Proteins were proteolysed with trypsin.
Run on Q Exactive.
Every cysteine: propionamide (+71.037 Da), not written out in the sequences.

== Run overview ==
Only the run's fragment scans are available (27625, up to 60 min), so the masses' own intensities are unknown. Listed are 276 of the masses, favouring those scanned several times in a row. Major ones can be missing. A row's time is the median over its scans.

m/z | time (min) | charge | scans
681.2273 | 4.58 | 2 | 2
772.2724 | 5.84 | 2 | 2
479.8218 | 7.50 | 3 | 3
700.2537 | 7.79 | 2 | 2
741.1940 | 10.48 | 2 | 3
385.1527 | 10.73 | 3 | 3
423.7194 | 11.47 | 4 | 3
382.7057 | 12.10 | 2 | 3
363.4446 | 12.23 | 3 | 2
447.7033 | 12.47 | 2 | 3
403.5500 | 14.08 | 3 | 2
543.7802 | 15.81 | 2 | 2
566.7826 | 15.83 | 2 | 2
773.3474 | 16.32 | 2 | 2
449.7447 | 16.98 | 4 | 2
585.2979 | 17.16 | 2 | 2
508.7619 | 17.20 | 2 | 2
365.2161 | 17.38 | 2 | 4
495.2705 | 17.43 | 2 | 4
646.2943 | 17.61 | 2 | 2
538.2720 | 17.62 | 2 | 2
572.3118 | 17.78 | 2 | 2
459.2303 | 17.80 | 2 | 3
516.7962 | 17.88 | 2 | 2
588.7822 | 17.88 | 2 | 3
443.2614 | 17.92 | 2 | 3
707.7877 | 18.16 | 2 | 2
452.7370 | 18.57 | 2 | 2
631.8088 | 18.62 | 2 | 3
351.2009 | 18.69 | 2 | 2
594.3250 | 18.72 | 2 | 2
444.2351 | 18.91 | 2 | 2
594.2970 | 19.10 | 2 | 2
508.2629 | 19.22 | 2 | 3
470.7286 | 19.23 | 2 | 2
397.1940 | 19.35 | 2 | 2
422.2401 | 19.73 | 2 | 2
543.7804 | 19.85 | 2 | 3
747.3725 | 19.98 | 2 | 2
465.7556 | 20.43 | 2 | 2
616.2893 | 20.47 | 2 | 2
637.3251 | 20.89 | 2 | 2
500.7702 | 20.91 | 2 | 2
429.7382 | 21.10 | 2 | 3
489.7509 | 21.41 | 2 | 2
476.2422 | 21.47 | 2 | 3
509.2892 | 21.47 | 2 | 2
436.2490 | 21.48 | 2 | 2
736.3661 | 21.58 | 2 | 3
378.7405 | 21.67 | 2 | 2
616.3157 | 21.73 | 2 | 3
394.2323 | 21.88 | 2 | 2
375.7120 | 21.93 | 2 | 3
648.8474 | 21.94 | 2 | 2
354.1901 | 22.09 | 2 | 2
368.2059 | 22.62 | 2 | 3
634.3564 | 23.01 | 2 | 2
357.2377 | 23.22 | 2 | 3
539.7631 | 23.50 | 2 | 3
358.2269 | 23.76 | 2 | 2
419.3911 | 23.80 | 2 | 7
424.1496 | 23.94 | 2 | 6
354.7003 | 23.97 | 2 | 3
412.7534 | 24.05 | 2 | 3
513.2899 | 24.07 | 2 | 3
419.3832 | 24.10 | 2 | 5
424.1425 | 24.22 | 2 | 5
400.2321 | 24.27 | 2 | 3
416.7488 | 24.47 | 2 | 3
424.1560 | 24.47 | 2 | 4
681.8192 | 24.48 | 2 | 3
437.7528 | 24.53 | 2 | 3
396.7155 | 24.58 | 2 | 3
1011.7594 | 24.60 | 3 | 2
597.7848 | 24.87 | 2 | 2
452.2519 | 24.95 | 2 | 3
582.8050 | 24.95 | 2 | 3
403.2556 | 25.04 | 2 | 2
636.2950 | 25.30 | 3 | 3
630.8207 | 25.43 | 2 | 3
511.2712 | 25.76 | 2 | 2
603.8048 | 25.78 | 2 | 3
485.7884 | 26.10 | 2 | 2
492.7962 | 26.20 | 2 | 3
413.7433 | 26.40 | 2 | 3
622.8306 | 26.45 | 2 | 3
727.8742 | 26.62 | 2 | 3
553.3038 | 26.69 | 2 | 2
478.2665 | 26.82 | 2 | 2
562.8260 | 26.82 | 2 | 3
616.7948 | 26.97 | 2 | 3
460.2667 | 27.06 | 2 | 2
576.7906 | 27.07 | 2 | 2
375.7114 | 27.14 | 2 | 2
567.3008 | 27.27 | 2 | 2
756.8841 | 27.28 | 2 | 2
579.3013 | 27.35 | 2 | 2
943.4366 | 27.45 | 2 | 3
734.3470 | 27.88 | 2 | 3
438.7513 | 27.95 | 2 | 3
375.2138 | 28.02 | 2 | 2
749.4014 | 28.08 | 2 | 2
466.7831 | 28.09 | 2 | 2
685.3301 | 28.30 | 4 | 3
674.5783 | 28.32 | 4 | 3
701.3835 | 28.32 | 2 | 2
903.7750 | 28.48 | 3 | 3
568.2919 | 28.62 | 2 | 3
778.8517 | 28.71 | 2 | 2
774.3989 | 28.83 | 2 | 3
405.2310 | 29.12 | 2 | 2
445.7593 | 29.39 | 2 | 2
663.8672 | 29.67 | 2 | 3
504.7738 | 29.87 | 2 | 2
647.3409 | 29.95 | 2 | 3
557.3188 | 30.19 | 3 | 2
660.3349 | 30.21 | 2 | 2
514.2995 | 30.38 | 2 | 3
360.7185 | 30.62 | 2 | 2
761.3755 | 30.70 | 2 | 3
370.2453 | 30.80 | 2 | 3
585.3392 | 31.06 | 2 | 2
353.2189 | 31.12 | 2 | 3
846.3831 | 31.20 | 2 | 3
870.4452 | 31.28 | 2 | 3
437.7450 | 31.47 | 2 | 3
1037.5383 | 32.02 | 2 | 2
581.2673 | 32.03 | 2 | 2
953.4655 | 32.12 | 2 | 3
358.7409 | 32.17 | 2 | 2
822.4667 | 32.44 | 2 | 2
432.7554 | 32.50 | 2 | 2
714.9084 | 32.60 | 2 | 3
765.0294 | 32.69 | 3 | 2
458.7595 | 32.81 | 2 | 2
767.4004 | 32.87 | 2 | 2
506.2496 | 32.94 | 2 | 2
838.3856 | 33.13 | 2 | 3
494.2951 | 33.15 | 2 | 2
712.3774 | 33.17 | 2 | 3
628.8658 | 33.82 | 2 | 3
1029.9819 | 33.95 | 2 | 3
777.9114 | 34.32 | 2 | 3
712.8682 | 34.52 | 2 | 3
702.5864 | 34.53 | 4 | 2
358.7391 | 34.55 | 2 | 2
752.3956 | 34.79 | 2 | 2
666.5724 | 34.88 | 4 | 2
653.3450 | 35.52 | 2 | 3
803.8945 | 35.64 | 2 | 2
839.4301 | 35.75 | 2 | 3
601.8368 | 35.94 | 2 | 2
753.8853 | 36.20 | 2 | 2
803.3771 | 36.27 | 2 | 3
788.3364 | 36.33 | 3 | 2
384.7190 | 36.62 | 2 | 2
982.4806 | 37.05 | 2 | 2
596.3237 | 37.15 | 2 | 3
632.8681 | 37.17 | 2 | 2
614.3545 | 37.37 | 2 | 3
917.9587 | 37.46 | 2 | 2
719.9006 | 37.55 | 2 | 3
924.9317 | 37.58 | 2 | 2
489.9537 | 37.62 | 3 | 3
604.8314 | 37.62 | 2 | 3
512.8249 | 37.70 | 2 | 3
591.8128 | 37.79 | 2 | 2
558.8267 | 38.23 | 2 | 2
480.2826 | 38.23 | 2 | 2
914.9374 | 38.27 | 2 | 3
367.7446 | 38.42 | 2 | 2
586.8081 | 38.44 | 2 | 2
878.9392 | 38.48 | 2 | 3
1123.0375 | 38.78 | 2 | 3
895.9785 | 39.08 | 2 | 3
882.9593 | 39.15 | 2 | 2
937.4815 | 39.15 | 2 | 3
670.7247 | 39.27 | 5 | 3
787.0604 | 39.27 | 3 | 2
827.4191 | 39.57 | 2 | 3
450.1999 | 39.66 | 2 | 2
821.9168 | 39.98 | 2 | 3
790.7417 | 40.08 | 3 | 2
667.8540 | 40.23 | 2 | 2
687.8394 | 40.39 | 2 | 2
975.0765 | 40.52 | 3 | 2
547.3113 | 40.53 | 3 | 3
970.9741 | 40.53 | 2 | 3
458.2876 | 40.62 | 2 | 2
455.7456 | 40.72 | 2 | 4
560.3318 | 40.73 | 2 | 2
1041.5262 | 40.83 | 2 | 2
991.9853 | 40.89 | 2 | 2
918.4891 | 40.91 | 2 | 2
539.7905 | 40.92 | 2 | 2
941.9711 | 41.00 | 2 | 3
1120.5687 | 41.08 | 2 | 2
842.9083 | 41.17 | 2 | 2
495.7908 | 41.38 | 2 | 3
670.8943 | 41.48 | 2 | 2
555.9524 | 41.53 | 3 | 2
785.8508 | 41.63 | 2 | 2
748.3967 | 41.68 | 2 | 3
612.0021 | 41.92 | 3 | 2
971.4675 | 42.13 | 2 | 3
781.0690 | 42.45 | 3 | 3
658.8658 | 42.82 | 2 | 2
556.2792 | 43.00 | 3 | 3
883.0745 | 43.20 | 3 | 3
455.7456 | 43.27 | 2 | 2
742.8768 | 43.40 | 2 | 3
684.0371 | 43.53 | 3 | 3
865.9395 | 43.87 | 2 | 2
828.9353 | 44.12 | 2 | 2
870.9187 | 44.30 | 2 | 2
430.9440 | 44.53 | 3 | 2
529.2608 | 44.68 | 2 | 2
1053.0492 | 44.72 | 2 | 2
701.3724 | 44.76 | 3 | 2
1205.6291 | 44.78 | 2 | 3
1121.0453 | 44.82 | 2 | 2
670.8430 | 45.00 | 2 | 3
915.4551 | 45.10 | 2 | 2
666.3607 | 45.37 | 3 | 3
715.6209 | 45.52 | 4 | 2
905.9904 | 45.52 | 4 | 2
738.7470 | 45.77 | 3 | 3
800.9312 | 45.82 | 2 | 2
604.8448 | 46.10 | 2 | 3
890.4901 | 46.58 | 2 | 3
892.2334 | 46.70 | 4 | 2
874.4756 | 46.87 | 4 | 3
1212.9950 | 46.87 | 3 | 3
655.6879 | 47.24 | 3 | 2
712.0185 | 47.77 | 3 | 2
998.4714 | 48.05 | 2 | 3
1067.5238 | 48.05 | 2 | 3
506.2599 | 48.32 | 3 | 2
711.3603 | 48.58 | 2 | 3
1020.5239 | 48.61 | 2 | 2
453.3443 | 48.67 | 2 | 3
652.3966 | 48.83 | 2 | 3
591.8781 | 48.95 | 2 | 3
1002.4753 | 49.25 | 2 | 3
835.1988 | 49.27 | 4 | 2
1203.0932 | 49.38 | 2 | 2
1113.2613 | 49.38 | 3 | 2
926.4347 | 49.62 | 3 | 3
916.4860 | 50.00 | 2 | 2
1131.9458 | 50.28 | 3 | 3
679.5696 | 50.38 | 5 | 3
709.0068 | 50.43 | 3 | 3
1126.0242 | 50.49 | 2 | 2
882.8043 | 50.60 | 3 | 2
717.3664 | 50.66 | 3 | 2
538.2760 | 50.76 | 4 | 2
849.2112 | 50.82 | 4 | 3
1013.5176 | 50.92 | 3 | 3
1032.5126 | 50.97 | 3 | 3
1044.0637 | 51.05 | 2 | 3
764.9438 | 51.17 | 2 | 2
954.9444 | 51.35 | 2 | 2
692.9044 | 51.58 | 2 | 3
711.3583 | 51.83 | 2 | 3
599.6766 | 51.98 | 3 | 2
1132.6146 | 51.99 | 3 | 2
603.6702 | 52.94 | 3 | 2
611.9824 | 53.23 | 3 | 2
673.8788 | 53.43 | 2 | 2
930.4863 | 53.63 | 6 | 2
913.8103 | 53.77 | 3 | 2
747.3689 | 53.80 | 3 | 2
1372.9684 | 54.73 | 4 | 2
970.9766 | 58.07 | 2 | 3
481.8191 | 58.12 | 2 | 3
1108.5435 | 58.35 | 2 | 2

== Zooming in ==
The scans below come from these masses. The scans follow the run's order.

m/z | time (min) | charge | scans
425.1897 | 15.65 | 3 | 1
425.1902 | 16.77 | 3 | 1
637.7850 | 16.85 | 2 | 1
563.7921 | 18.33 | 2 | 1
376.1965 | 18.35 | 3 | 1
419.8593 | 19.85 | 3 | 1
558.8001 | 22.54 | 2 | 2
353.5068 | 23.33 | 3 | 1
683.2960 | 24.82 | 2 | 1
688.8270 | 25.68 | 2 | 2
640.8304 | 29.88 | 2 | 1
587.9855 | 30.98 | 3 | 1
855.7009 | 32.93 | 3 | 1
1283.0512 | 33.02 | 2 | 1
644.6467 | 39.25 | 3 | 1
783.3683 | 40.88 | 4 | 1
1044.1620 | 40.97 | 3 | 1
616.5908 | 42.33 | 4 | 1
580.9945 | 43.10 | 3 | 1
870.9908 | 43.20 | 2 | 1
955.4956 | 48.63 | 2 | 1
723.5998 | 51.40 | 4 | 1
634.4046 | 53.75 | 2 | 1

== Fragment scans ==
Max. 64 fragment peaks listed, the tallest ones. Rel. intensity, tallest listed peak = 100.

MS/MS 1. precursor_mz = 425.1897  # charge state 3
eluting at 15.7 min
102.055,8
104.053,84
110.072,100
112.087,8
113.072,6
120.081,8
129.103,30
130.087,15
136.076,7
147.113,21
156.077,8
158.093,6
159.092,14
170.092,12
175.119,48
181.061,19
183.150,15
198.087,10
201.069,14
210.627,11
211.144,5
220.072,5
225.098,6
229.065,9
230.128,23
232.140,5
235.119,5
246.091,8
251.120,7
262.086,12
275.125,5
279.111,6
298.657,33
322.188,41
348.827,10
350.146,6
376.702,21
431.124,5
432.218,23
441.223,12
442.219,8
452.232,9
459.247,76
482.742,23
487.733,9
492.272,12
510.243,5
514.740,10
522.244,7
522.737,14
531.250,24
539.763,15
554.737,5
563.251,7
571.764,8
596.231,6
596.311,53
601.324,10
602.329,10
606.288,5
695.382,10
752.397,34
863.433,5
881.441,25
Leading candidate: MNM(ox)EGVHHFR (prob. 0.99)
Assignments:
y1: 175.119
y2: 322.188
y3: 459.247
y3++: 230.128
y4: 596.311
y4++: 298.657
y5: 695.382
y6: 752.397
y6++: 376.702
y7: 881.441
y7++: 441.223
y8++: 514.740
y9++: 571.764
b2: 246.091
y1-NH3: 158.093
y3-NH3: 442.219
y7-H2O: 863.433
y7-H2O++: 432.218
y8-CH4SO++: 482.742
y9-CH4SO++: 539.763
y9-NH3++: 563.251
b2-NH3: 229.065
internal NM(ox): 262.086
internal HH: 275.125
imm(E): 102.055
imm(M): 104.053
imm(H): 110.072
imm(R-NH3): 112.087
imm(F): 120.081

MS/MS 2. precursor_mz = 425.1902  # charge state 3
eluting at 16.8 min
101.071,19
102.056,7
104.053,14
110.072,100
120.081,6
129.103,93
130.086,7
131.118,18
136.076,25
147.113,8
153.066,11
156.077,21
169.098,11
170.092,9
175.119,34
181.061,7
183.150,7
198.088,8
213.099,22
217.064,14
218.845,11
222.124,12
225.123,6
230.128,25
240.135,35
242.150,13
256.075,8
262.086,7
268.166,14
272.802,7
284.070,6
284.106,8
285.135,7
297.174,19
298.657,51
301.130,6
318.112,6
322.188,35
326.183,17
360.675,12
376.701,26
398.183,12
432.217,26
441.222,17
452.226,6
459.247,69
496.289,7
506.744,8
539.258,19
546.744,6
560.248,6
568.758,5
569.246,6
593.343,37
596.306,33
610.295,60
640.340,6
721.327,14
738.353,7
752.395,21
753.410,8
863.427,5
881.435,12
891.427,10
The same precursor as scan 1. A modification may sit on another residue here, which would move the fragments between the two sites. Recurring here: that scan's y3, y3++, y4, y4++, y6, y6++, y7 and y7++.
Leading candidate: M(ox)NMEGVHHFR (prob. 0.99)
Assignments:
y1: 175.119
y2: 322.188
y3: 459.247
y3++: 230.128
y4: 596.306
y4++: 298.657
y6: 752.395
y6++: 376.701
y7: 881.435
y7++: 441.222
y8++: 506.744
b2: 262.086
y7-H2O: 863.427
y7-H2O++: 432.217
b2-CH4SO: 198.088
internal HF: 285.135
internal MEG: 318.112
imm(E): 102.056
imm(M): 104.053
imm(H): 110.072
imm(F): 120.081

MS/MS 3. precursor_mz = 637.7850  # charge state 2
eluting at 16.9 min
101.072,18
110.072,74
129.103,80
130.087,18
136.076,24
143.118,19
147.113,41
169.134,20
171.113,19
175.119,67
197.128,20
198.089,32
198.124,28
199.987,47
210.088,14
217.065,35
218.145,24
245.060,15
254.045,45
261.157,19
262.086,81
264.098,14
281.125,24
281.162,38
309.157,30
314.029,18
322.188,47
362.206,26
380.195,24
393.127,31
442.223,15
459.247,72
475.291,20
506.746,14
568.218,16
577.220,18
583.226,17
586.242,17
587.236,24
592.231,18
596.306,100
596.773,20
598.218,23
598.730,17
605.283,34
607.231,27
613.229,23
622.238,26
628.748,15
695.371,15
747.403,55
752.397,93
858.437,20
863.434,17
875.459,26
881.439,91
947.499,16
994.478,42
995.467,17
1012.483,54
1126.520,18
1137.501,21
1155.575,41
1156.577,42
Leading candidate: M(ox)NMEGVHHFR picked at isotope +1 (prob. 0.99)
Assignments:
y1: 175.119
y2: 322.188
y3: 459.247
y4: 596.306
y5: 695.371
y6: 752.397
y7: 881.439
y8: 1012.483
y8++: 506.746
y9: 1126.520
b2: 262.086
b3: 393.127
y3-NH3: 442.223
y7-H2O: 863.434
y8-H2O: 994.478
b2-CH4SO: 198.089
b2-NH3: 245.060
p-CH4SO++: 605.283
imm(H): 110.072

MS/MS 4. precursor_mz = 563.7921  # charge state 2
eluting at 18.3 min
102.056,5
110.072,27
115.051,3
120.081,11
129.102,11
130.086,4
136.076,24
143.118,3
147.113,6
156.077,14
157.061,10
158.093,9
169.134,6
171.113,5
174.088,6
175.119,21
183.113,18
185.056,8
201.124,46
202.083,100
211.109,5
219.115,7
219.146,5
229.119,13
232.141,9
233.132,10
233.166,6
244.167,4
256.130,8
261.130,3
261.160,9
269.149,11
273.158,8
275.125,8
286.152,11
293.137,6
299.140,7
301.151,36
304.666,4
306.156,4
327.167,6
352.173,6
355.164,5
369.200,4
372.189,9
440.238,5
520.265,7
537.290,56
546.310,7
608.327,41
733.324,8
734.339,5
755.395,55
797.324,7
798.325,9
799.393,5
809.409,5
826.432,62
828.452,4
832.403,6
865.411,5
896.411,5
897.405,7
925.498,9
Leading candidate: SNVAFAPAHGR (prob. 0.99)
Assignments:
y1: 175.119
y2: 232.141
y3: 369.200
y4: 440.238
y5: 537.290
y5++: 269.149
y6: 608.327
y6++: 304.666
y7: 755.395
y8: 826.432
y9: 925.498
b2: 202.083
b3: 301.151
b4: 372.189
y1-NH3: 158.093
y3-NH3: 352.173
y5-NH3: 520.265
y8-NH3: 809.409
b2-NH3: 185.056
b4-NH3: 355.164
a2: 174.088
a3: 273.158
internal VA-CO: 143.118
internal VA: 171.113
internal AF: 219.115
internal PAH: 306.156
imm(H): 110.072
imm(F): 120.081

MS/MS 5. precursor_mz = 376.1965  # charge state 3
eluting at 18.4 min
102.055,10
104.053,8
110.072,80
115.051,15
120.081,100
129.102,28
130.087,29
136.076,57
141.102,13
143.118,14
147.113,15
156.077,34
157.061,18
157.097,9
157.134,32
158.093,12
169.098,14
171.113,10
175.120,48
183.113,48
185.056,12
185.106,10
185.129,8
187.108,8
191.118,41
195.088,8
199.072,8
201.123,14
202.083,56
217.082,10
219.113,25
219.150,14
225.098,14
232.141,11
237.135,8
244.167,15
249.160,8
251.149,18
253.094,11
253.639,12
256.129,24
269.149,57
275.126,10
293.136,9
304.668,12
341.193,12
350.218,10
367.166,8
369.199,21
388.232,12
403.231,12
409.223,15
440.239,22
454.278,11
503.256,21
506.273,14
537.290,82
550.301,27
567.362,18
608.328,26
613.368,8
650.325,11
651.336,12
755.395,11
The same neutral mass as scan 4, in a different charge state and at about the same time. Shared peaks include scan 4's y2, y3, y4, y5, y5++, y6, y6++ and y7.
Leading candidate: SNVAFAPAHGR (prob. 0.99)
Assignments:
y1: 175.120
y2: 232.141
y3: 369.199
y3++: 185.106
y4: 440.239
y5: 537.290
y5++: 269.149
y6: 608.328
y6++: 304.668
y7: 755.395
b2: 202.083
y1-NH3: 158.093
b2-NH3: 185.056
internal AP-CO: 141.102
internal VA-CO: 143.118
internal AP: 169.098
internal VA: 171.113
internal AF-CO: 191.118
internal HG: 195.088
internal AF: 219.113
imm(H): 110.072
imm(F): 120.081

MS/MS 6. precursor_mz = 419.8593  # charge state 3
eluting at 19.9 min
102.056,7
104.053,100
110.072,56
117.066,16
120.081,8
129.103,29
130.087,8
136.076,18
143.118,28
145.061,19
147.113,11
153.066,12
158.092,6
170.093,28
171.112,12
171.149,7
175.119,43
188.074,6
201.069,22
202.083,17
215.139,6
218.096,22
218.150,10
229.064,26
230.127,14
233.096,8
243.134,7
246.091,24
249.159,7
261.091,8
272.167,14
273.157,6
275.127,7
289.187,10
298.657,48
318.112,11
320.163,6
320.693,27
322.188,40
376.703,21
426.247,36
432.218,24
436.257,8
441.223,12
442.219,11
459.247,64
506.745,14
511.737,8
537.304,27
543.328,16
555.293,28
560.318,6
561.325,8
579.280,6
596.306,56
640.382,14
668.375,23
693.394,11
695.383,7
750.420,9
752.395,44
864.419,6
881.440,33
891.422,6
Compared with scan 1, this peptide measures about 15.99 Da lighter. The peaks in common include that scan's y3, y3++, y4, y4++, y6, y6++, y7 and y7++. Moved by the same mass, divided by the ion's charge: that scan's y8++ to 506.745.
Leading candidate: MNMEGVHHFR (prob. 0.99)
Assignments:
y1: 175.119
y2: 322.188
y3: 459.247
y3++: 230.127
y4: 596.306
y4++: 298.657
y6: 752.395
y6++: 376.703
y7: 881.440
y7++: 441.223
y8++: 506.745
b2: 246.091
y1-NH3: 158.092
y3-NH3: 442.219
y4-NH3: 579.280
y7-NH3: 864.419
y7-H2O++: 432.218
b2-NH3: 229.064
a2: 218.096
internal ME-CO: 233.096
internal ME: 261.091
internal HH: 275.127
internal MEG: 318.112
imm(E): 102.056
imm(M): 104.053
imm(H): 110.072
imm(F): 120.081

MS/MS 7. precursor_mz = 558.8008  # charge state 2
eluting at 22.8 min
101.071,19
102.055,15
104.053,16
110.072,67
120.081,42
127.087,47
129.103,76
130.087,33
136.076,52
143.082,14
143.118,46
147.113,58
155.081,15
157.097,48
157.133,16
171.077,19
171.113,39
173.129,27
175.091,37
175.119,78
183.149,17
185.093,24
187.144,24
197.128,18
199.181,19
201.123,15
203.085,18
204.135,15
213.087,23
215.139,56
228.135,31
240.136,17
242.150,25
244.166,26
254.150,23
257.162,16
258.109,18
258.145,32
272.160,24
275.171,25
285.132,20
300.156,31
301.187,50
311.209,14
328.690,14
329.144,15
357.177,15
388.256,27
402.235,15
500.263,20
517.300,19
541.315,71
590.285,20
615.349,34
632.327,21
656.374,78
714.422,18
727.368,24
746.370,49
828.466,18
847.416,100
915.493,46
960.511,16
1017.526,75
Leading candidate: VGLTNDELQK (prob. 0.99)
Assignments:
y1: 147.113
y2: 275.171
y3: 388.256
y4: 517.300
y5: 632.327
y6: 746.370
y7: 847.416
y8: 960.511
y9: 1017.526
b2: 157.097
y1-NH3: 130.087
y2-H2O: 257.162
y2-NH3: 258.145
a2: 129.103
internal GLT-H2O: 254.150
internal GLT: 272.160
imm(Q): 101.071
imm(E): 102.055

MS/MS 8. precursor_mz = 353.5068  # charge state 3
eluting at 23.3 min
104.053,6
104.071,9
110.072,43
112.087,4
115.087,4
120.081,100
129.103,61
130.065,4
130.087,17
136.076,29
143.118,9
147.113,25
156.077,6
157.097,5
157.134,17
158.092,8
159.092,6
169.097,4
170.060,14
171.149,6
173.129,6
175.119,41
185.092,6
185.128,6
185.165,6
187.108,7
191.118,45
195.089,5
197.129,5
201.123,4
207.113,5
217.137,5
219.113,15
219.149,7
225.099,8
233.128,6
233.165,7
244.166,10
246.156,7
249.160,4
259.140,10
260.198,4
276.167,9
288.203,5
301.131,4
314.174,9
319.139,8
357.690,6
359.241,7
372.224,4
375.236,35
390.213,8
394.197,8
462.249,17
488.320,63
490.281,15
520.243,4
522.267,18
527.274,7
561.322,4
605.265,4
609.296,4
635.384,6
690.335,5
Leading candidate: GVDPYHGWK (prob. 0.90)
Assignments:
y1: 147.113
y3: 390.213
y4: 527.274
y5: 690.335
y6++: 394.197
b2: 157.097
y1-NH3: 130.087
a2: 129.103
imm(H): 110.072
imm(Y): 136.076
imm(W): 159.092

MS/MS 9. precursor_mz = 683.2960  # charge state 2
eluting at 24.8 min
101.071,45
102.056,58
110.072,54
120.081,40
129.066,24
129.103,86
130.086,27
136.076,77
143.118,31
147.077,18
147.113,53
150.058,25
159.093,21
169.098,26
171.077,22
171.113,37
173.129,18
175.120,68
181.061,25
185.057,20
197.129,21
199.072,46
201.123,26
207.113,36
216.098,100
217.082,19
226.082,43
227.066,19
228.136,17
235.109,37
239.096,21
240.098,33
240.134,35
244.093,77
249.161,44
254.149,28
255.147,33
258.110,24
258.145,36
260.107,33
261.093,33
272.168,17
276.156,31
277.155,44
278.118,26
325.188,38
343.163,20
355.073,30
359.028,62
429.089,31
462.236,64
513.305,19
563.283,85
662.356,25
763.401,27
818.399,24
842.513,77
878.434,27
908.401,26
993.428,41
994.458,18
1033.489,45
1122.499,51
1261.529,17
Leading candidate: NEEDDTVTWEK (prob. 0.99)
Assignments:
y1: 147.113
y2: 276.156
y3: 462.236
y4: 563.283
y5: 662.356
y6: 763.401
y7: 878.434
y9: 1122.499
b2: 244.093
y1-H2O: 129.103
y1-NH3: 130.086
y2-H2O: 258.145
b2-H2O: 226.082
b2-NH3: 227.066
a2: 216.098
imm(E): 102.056
imm(W): 159.093

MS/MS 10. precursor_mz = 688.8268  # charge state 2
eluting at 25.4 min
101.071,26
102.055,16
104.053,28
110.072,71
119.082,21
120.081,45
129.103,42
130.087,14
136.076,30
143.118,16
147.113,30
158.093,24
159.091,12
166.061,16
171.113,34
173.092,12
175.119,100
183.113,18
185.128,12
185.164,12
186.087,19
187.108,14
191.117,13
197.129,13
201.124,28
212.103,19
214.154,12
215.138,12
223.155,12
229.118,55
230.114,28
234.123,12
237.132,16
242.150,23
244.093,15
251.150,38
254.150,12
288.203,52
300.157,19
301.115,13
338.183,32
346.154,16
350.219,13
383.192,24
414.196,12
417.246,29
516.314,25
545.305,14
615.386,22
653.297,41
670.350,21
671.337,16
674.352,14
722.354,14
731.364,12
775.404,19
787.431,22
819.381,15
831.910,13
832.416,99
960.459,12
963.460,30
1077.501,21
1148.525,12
Leading candidate: LDANMGTEQELR (prob. 0.99)
Assignments:
y1: 175.119
y2: 288.203
y3: 417.246
y4: 545.305
y5: 674.352
y6: 775.404
y7: 832.416
y8: 963.460
y9: 1077.501
b2: 229.118
b3: 300.157
b4: 414.196
y1-NH3: 158.093
a2: 201.124
internal DAN: 301.115
imm(Q): 101.071
imm(E): 102.055
imm(M): 104.053

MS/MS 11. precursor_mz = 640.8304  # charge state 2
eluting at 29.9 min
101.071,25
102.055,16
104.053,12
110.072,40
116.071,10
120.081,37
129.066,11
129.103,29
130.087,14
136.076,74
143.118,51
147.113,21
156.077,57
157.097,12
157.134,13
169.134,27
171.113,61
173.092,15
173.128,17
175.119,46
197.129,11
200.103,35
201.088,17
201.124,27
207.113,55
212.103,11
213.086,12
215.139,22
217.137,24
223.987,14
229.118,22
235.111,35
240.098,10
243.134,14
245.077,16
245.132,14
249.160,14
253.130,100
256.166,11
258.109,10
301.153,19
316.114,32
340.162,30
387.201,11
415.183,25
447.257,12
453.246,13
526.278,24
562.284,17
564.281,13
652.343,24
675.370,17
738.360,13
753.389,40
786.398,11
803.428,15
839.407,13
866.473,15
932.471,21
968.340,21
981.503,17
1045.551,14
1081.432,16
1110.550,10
Leading candidate: VAEDITAQLSPH (prob. 0.99)
Assignments:
y1: 156.077
y2: 253.130
y3: 340.162
y4: 453.246
y6: 652.343
y7: 753.389
y8: 866.473
y9: 981.503
y10: 1110.550
b2: 171.113
b4: 415.183
y5-NH3: 564.281
a2: 143.118
internal TAQ: 301.153
internal AED: 316.114
imm(Q): 101.071
imm(E): 102.055
imm(H): 110.072

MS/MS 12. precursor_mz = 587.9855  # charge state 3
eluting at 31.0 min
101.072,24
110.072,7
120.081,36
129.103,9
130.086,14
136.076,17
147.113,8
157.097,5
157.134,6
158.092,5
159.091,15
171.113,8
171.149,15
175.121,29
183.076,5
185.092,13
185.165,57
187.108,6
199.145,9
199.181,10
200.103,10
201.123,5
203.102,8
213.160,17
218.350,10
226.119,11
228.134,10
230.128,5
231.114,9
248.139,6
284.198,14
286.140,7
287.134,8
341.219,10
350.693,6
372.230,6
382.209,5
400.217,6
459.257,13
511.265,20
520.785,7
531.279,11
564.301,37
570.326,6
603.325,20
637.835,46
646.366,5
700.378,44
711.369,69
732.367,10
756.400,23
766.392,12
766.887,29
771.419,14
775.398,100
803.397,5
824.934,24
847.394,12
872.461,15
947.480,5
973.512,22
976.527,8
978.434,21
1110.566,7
Leading candidate: IVQFFSQRPQVQER (prob. 0.99)
Assignments:
y1: 175.121
y6: 756.400
y8++: 520.785
y9++: 564.301
y10++: 637.835
y11++: 711.369
y12++: 775.398
y13++: 824.934
b2: 213.160
b3: 341.219
y1-NH3: 158.092
y2-NH3: 287.134
y9-NH3: 1110.566
y12-H2O++: 766.392
y12-NH3++: 766.887
a2: 185.165
internal PQ: 226.119
internal VQ: 228.134
imm(Q): 101.072
imm(F): 120.081

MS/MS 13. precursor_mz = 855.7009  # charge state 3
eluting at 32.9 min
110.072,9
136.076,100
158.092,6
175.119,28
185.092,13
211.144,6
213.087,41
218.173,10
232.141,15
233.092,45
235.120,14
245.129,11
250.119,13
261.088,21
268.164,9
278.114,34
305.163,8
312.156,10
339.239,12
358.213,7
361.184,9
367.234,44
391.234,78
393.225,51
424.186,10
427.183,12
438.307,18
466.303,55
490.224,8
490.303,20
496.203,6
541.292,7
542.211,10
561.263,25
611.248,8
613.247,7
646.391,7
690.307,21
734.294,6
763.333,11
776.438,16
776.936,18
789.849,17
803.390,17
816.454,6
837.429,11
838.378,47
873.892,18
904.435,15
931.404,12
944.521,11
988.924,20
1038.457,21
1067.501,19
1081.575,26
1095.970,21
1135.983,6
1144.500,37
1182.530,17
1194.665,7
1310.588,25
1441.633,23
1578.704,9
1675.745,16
Leading candidate: YNPDVDDAPHMQDYTLEAEEGR (prob. 0.99)
Assignments:
y1: 175.119
y2: 232.141
y3: 361.184
y4: 490.224
y5: 561.263
y6: 690.307
y7: 803.390
y8: 904.435
y9: 1067.501
y10: 1182.530
y11: 1310.588
y12: 1441.633
y13: 1578.704
y13++: 789.849
y14: 1675.745
y14++: 838.378
y15++: 873.892
y16++: 931.404
y17++: 988.924
y18++: 1038.457
y19++: 1095.970
y20++: 1144.500
y20+++: 763.333
b2: 278.114
y1-NH3: 158.092
y20-NH3++: 1135.983
b2-NH3: 261.088
a2: 250.119
internal PD-CO: 185.092
internal PD: 213.087
internal PH: 235.120
internal PDV: 312.156
internal PDVD: 427.183
internal PDVDD: 542.211
internal PDVDDA: 613.247
imm(H): 110.072
imm(Y): 136.076

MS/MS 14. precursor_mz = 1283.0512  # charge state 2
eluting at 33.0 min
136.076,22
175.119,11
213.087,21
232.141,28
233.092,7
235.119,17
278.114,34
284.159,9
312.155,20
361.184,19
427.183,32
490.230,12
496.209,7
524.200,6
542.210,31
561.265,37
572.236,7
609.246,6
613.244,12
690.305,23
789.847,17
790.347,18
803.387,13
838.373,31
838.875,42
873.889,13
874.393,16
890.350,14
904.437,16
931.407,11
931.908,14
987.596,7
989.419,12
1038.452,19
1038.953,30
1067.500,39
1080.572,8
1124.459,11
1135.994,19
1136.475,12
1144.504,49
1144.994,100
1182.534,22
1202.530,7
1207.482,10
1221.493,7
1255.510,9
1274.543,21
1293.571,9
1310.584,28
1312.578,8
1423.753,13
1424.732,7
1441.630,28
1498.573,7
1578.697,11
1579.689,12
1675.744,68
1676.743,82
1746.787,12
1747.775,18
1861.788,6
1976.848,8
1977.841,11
The same neutral mass as scan 13, in a different charge state and at about the same time. Recurring here: that scan's y12, y13, y13++, y14, y14++, y15++, y16++ and y20++.
Leading candidate: YNPDVDDAPHMQDYTLEAEEGR (prob. 0.99)
Assignments:
y1: 175.119
y2: 232.141
y3: 361.184
y4: 490.230
y5: 561.265
y6: 690.305
y7: 803.387
y8: 904.437
y9: 1067.500
y10: 1182.534
y11: 1310.584
y12: 1441.630
y13: 1578.697
y13++: 789.847
y14: 1675.744
y14++: 838.373
y15: 1746.787
y15++: 873.889
y16: 1861.788
y16++: 931.407
y17: 1976.848
y20++: 1144.504
b2: 278.114
b8: 890.350
b10: 1124.459
b11: 1255.510
b13: 1498.573
b18++: 1038.452
y11-NH3: 1293.571
y20-NH3++: 1135.994
b5-NH3: 572.236
p-NH3++: 1274.543
internal PD: 213.087
internal PH: 235.119
internal PDV: 312.155
internal PDVD: 427.183
internal PDVDD: 542.210
internal PHMQD: 609.246
internal PDVDDA: 613.244
imm(Y): 136.076
y13++ iso1: 790.347
y14++ iso1: 838.875
y15++ iso1: 874.393
y16++ iso1: 931.908
b18++ iso1: 1038.953
y13 iso1: 1579.689
y14 iso1: 1676.743
y15 iso1: 1747.775
y17 iso1: 1977.841

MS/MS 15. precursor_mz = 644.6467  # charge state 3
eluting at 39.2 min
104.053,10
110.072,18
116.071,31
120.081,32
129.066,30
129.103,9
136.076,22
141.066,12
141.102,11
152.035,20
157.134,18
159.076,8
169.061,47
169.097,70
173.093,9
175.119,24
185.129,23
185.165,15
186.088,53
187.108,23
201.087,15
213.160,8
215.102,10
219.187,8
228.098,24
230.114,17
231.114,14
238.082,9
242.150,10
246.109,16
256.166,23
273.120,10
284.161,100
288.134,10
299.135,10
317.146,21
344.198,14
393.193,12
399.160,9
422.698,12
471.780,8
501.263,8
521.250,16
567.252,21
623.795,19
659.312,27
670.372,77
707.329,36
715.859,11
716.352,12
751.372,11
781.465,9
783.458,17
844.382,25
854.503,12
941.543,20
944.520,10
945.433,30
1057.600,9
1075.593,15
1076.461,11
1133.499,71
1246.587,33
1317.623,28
Leading candidate: GQSSAALALGMTHWQSMR (prob. 0.99)
Assignments:
y1: 175.119
y3: 393.193
y4: 521.250
y5: 707.329
y6: 844.382
y6++: 422.698
y7: 945.433
y9: 1133.499
y9++: 567.252
y10: 1246.587
y10++: 623.795
y11: 1317.623
y11++: 659.312
y12++: 715.859
y13++: 751.372
b2: 186.088
b3: 273.120
b2-NH3: 169.061
internal SSA-H2O: 228.098
internal SAA: 230.114
internal ALG: 242.150
internal SSA: 246.109
internal AAL: 256.166
internal SSAA: 317.146
imm(M): 104.053
imm(H): 110.072

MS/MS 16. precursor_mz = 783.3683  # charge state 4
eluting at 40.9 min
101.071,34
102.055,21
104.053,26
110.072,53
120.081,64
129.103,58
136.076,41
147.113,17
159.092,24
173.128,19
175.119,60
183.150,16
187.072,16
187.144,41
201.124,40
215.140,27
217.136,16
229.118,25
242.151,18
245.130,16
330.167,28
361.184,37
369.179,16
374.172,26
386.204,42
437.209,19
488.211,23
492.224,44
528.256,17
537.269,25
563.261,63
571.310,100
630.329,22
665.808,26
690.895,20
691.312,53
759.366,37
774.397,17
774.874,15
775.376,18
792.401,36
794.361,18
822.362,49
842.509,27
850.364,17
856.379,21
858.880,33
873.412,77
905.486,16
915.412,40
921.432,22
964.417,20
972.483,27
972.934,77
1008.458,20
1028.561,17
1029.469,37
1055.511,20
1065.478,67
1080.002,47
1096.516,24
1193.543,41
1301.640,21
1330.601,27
Leading candidate: KQEPFENVTLDIEEQHQGSVMQAMGER (prob. 0.99)
Assignments:
y1: 175.119
y3: 361.184
y4: 492.224
y5: 563.261
y6: 691.312
y7: 822.362
y8: 921.432
y9: 1008.458
y10: 1065.478
y11: 1193.543
y12: 1330.601
y12++: 665.808
y14++: 794.361
y15++: 858.880
y16++: 915.412
y17++: 972.934
y18++: 1029.469
y19++: 1080.002
b3: 386.204
b5: 630.329
b6: 759.366
b7: 873.412
b7++: 437.209
b8: 972.483
b9++: 537.269
b11: 1301.640
y15-NH3++: 850.364
y17-NH3++: 964.417
b3-NH3: 369.179
b7-NH3: 856.379
b9-H2O: 1055.511
b9-H2O++: 528.256
b19-H2O++: 1096.516
internal VT-CO: 173.128
internal GE: 187.072
internal TL-CO: 187.144
internal VT: 201.124
internal TL: 215.140
internal PF-CO: 217.136
internal LD: 229.118
internal PF: 245.130
internal TLD: 330.167
internal EPF: 374.172
internal PFEN: 488.211
imm(Q): 101.071
imm(E): 102.055
imm(M): 104.053
imm(H): 110.072
imm(F): 120.081

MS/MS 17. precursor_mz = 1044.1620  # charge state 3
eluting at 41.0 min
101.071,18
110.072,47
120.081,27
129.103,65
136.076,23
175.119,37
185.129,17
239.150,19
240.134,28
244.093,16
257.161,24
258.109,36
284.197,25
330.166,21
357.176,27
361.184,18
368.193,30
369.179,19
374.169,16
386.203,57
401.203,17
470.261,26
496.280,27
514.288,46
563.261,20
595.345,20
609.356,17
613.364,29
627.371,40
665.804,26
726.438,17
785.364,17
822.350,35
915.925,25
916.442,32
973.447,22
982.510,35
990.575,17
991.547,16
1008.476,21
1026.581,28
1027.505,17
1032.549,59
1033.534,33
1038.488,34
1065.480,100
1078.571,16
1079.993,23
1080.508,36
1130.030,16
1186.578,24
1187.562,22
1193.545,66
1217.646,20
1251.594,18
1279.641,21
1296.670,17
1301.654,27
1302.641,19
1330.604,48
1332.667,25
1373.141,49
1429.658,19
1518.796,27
The same neutral mass as scan 16, in a different charge state and at about the same time. The peaks in common include scan 16's y5, y7, y9, y10, y11, y12, y12++ and y19++.
Leading candidate: KQEPFENVTLDIEEQHQGSVMQAMGER (prob. 0.90)
Assignments:
y1: 175.119
y3: 361.184
y5: 563.261
y7: 822.350
y9: 1008.476
y10: 1065.480
y11: 1193.545
y12: 1330.604
y12++: 665.804
y19++: 1079.993
y24++: 1373.141
b2: 257.161
b3: 386.203
b11: 1301.654
b2-H2O: 239.150
b2-NH3: 240.134
b3-H2O: 368.193
b3-NH3: 369.179
p-NH3+++: 1038.488
internal EN: 244.093
internal QE: 258.109
internal TLD: 330.166
internal EPF: 374.169
imm(Q): 101.071
imm(H): 110.072
imm(F): 120.081

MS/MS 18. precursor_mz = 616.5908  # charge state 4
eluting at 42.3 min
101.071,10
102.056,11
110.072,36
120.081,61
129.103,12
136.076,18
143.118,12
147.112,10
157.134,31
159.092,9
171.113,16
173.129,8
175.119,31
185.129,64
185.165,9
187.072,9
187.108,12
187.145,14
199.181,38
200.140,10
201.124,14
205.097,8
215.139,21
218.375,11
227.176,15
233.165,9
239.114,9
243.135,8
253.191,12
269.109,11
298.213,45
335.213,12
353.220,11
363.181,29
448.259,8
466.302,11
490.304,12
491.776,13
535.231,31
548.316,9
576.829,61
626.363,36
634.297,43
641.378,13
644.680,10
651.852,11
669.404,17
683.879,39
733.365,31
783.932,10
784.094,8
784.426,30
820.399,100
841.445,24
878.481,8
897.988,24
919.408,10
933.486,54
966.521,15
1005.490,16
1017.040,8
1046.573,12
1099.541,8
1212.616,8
Leading candidate: IGFITHIDTVDVGLSPEIRPQR (prob. 0.99)
Assignments:
y1: 175.119
y5: 669.404
y5++: 335.213
y7++: 448.259
y8++: 491.776
y9++: 548.316
y10++: 576.829
y11++: 626.363
y12++: 683.879
y14++: 783.932
y15++: 841.445
y16++: 897.988
y17++: 966.521
y17+++: 644.680
y18++: 1017.040
y21+++: 784.094
b2: 171.113
b11: 1212.616
y7-NH3: 878.481
a2: 143.118
imm(Q): 101.071
imm(E): 102.056
imm(H): 110.072
imm(F): 120.081
Apparently also in the isolation window: LAIISVVGDGMR [z=2] - b2 185.129, b3 298.213, y3 363.181, y5 535.231, y6 634.297, y7 733.365, y8 820.399, y9 933.486, y10 1046.573

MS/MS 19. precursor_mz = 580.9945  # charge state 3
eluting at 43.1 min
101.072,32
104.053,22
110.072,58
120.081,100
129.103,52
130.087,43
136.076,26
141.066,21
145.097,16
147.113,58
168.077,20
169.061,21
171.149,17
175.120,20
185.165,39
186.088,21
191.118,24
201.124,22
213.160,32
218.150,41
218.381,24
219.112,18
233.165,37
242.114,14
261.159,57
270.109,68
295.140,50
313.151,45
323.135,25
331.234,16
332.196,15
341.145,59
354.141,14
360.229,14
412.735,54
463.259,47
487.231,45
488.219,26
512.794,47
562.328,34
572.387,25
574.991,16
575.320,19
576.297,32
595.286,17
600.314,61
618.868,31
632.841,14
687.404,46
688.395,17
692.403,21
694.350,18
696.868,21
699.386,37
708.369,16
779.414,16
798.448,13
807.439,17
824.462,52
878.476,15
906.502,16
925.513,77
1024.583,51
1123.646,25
Leading candidate: QGTAFLVVTHDLQLAK (prob. 0.99)
Assignments:
y1: 147.113
y2: 218.150
y3: 331.234
y6: 687.404
y7: 824.462
y7++: 412.735
y8: 925.513
y8++: 463.259
y9: 1024.583
y9++: 512.794
y10: 1123.646
y10++: 562.328
y11++: 618.868
y12++: 692.403
b2: 186.088
y1-H2O: 129.103
y1-NH3: 130.087
y2-NH3: 201.124
y7-NH3: 807.439
b2-H2O: 168.077
b2-NH3: 169.061
b3-NH3: 270.109
b4-NH3: 341.145
b5-H2O: 487.231
b5-NH3: 488.219
b6-H2O: 600.314
b7-H2O: 699.386
b8-H2O: 798.448
b11-H2O++: 576.297
b12-H2O++: 632.841
b13-H2O++: 696.868
a1: 101.072
p-H2O+++: 574.991
p-NH3+++: 575.320
internal LV-CO: 185.165
internal AF-CO: 191.118
internal LV: 213.160
internal AF: 219.112
internal FL-CO: 233.165
internal FL: 261.159
internal AFL: 332.196
internal THD: 354.141
internal FLV: 360.229
imm(H): 110.072
imm(F): 120.081

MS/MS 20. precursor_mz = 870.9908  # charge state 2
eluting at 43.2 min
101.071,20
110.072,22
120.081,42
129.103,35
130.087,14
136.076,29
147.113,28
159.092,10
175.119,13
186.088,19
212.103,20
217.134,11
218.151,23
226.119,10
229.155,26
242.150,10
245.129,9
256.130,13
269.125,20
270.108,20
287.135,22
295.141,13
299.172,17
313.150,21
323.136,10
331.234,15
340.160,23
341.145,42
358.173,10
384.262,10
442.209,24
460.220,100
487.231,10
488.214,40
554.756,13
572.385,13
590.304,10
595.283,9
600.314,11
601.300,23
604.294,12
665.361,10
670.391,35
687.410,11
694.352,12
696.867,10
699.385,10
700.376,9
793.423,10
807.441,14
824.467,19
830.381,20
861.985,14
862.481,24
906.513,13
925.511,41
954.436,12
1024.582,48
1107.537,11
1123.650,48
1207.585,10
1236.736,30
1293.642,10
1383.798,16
Same neutral mass as scan 19, at another charge and at about the same time. Shared peaks include that scan's y1, y2, y3, y6, y7, y8, y9 and y10.
Leading candidate: QGTAFLVVTHDLQLAK (prob. 0.99)
Assignments:
y1: 147.113
y2: 218.151
y3: 331.234
y5: 572.385
y6: 687.410
y7: 824.467
y8: 925.511
y9: 1024.582
y10: 1123.650
y11: 1236.736
y12: 1383.798
b2: 186.088
b3: 287.135
b4: 358.173
y1-H2O: 129.103
y1-NH3: 130.087
y7-NH3: 807.441
b3-H2O: 269.125
b3-NH3: 270.108
b4-H2O: 340.160
b4-NH3: 341.145
b5-H2O: 487.231
b5-NH3: 488.214
b6-H2O: 600.314
b6-NH3: 601.300
b7-H2O: 699.385
b7-NH3: 700.376
b13-H2O++: 696.867
a1: 101.071
p-H2O++: 861.985
p-NH3++: 862.481
internal LQ: 242.150
imm(H): 110.072
imm(F): 120.081

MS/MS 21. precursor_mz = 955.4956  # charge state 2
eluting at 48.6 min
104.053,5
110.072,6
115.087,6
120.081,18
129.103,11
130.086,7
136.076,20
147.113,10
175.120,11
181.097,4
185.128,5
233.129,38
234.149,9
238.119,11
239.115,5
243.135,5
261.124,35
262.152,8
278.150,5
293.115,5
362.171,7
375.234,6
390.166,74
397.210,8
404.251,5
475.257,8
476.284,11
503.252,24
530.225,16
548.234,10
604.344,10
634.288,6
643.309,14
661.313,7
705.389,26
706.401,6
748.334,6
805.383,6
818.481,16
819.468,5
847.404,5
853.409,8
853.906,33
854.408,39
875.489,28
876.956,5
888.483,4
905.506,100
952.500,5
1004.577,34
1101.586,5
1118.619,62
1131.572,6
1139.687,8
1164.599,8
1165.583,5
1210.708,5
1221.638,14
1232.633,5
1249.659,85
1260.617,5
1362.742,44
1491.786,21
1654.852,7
Leading candidate: GTPYEIMNVSLTQTLSR (prob. 0.90)
Assignments:
y1: 175.120
y2: 262.152
y3: 375.234
y4: 476.284
y5: 604.344
y6: 705.389
y7: 818.481
y8: 905.506
y9: 1004.577
y10: 1118.619
y11: 1249.659
y12: 1362.742
y13: 1491.786
y14: 1654.852
b5: 548.234
y8-NH3: 888.483
y10-NH3: 1101.586
y11-NH3: 1232.633
b3-H2O: 238.119
b5-H2O: 530.225
b6-H2O: 643.309
internal PY-CO: 233.129
internal EI: 243.135
internal PY: 261.124
internal YE: 293.115
internal TPY: 362.171
internal PYE: 390.166
internal PYEI: 503.252
internal PYEIM: 634.288
internal PYEIMN: 748.334
imm(M): 104.053
imm(Y): 136.076

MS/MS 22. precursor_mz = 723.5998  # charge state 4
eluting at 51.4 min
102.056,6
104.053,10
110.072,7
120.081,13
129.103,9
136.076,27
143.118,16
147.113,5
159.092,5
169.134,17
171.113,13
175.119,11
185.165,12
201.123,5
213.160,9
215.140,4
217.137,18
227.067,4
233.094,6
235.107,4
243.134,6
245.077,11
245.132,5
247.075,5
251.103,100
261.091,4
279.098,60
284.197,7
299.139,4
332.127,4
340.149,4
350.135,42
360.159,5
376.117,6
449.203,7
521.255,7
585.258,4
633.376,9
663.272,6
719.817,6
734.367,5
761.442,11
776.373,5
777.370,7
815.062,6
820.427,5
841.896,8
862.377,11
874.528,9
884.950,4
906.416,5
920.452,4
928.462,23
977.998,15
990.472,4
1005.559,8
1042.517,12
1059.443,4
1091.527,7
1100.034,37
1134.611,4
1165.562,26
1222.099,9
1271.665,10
Leading candidate: DYAVLMDEVSERPDHEMLQTMLLR (prob. 0.99)
Assignments:
y1: 175.119
y5: 633.376
y6: 761.442
y7: 874.528
y8: 1005.559
y9: 1134.611
y10: 1271.665
y13++: 820.427
y14++: 884.950
y15++: 928.462
y16++: 977.998
y17++: 1042.517
y18++: 1100.034
y19++: 1165.562
y19+++: 777.370
y20++: 1222.099
y20+++: 815.062
b2: 279.098
b3: 350.135
b4: 449.203
b23+++: 906.416
y18-NH3++: 1091.527
b2-H2O: 261.091
b3-H2O: 332.127
a2: 251.103
internal AV-CO: 143.118
internal AV: 171.113
internal VL-CO: 185.165
internal VL: 213.160
internal LM-CO: 217.137
internal DE-H2O: 227.067
internal TM: 233.094
internal YA: 235.107
internal DE: 245.077
internal LM: 245.132
internal MD: 247.075
internal AVL: 284.197
internal LMD: 360.159
internal MDE: 376.117
imm(E): 102.056
imm(M): 104.053
imm(H): 110.072
imm(Y): 136.076

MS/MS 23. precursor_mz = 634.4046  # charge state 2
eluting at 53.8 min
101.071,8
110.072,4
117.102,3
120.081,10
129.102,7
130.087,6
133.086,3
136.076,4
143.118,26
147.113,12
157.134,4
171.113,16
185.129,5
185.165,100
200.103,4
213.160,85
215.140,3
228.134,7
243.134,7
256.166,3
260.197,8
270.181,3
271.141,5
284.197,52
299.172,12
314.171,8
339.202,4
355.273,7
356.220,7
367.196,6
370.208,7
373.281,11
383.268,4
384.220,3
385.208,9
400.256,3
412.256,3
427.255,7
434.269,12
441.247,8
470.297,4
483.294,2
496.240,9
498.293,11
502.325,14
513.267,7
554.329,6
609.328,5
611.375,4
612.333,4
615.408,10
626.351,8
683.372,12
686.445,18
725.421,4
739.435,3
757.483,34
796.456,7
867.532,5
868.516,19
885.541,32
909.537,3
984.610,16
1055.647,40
Leading candidate: LVAVQAALELIK (prob. 0.99)
Assignments:
y1: 147.113
y2: 260.197
y3: 373.281
y4: 502.325
y5: 615.408
y6: 686.445
y7: 757.483
y8: 885.541
y9: 984.610
y10: 1055.647
b2: 213.160
b3: 284.197
b4: 383.268
y1-H2O: 129.102
y1-NH3: 130.087
y3-H2O: 355.273
y8-H2O: 867.532
y8-NH3: 868.516
y8-H2O++: 434.269
a2: 185.165
internal VA-CO: 143.118
internal AL-CO: 157.134
internal VA: 171.113
internal AL: 185.129
internal QA: 200.103
internal LE-CO: 215.140
internal VQ: 228.134
internal LE: 243.134
internal AAL: 256.166
internal VAV: 270.181
internal QAA: 271.141
internal ALE: 314.171
internal LEL: 356.220
internal AALE: 385.208
internal ALEL: 427.255
imm(Q): 101.071
Apparently also in the isolation window: NALAELIIDGIK [z=2] - b3 299.172, b4 370.208, b6 612.333, b7 725.421

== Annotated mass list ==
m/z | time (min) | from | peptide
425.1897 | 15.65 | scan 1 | MNM(ox)EGVHHFR
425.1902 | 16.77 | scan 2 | M(ox)NMEGVHHFR
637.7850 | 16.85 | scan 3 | M(ox)NMEGVHHFR picked at isotope +1
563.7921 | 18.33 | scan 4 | SNVAFAPAHGR
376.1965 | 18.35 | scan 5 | SNVAFAPAHGR
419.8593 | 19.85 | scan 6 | MNMEGVHHFR
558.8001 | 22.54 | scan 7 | VGLTNDELQK
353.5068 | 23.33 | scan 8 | GVDPYHGWK
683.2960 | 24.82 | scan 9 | NEEDDTVTWEK
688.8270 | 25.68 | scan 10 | LDANMGTEQELR
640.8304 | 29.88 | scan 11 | VAEDITAQLSPH
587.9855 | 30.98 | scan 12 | IVQFFSQRPQVQER
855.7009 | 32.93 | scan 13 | YNPDVDDAPHMQDYTLEAEEGR
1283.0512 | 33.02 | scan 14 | YNPDVDDAPHMQDYTLEAEEGR
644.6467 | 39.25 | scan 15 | GQSSAALALGMTHWQSMR
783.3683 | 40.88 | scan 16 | KQEPFENVTLDIEEQHQGSVMQAMGER
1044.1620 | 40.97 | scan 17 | KQEPFENVTLDIEEQHQGSVMQAMGER
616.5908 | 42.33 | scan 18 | IGFITHIDTVDVGLSPEIRPQR
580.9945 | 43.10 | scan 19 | QGTAFLVVTHDLQLAK
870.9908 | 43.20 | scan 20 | QGTAFLVVTHDLQLAK
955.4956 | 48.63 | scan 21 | GTPYEIMNVSLTQTLSR
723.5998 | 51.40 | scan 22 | DYAVLMDEVSERPDHEMLQTMLLR
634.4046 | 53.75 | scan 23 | LVAVQAALELIK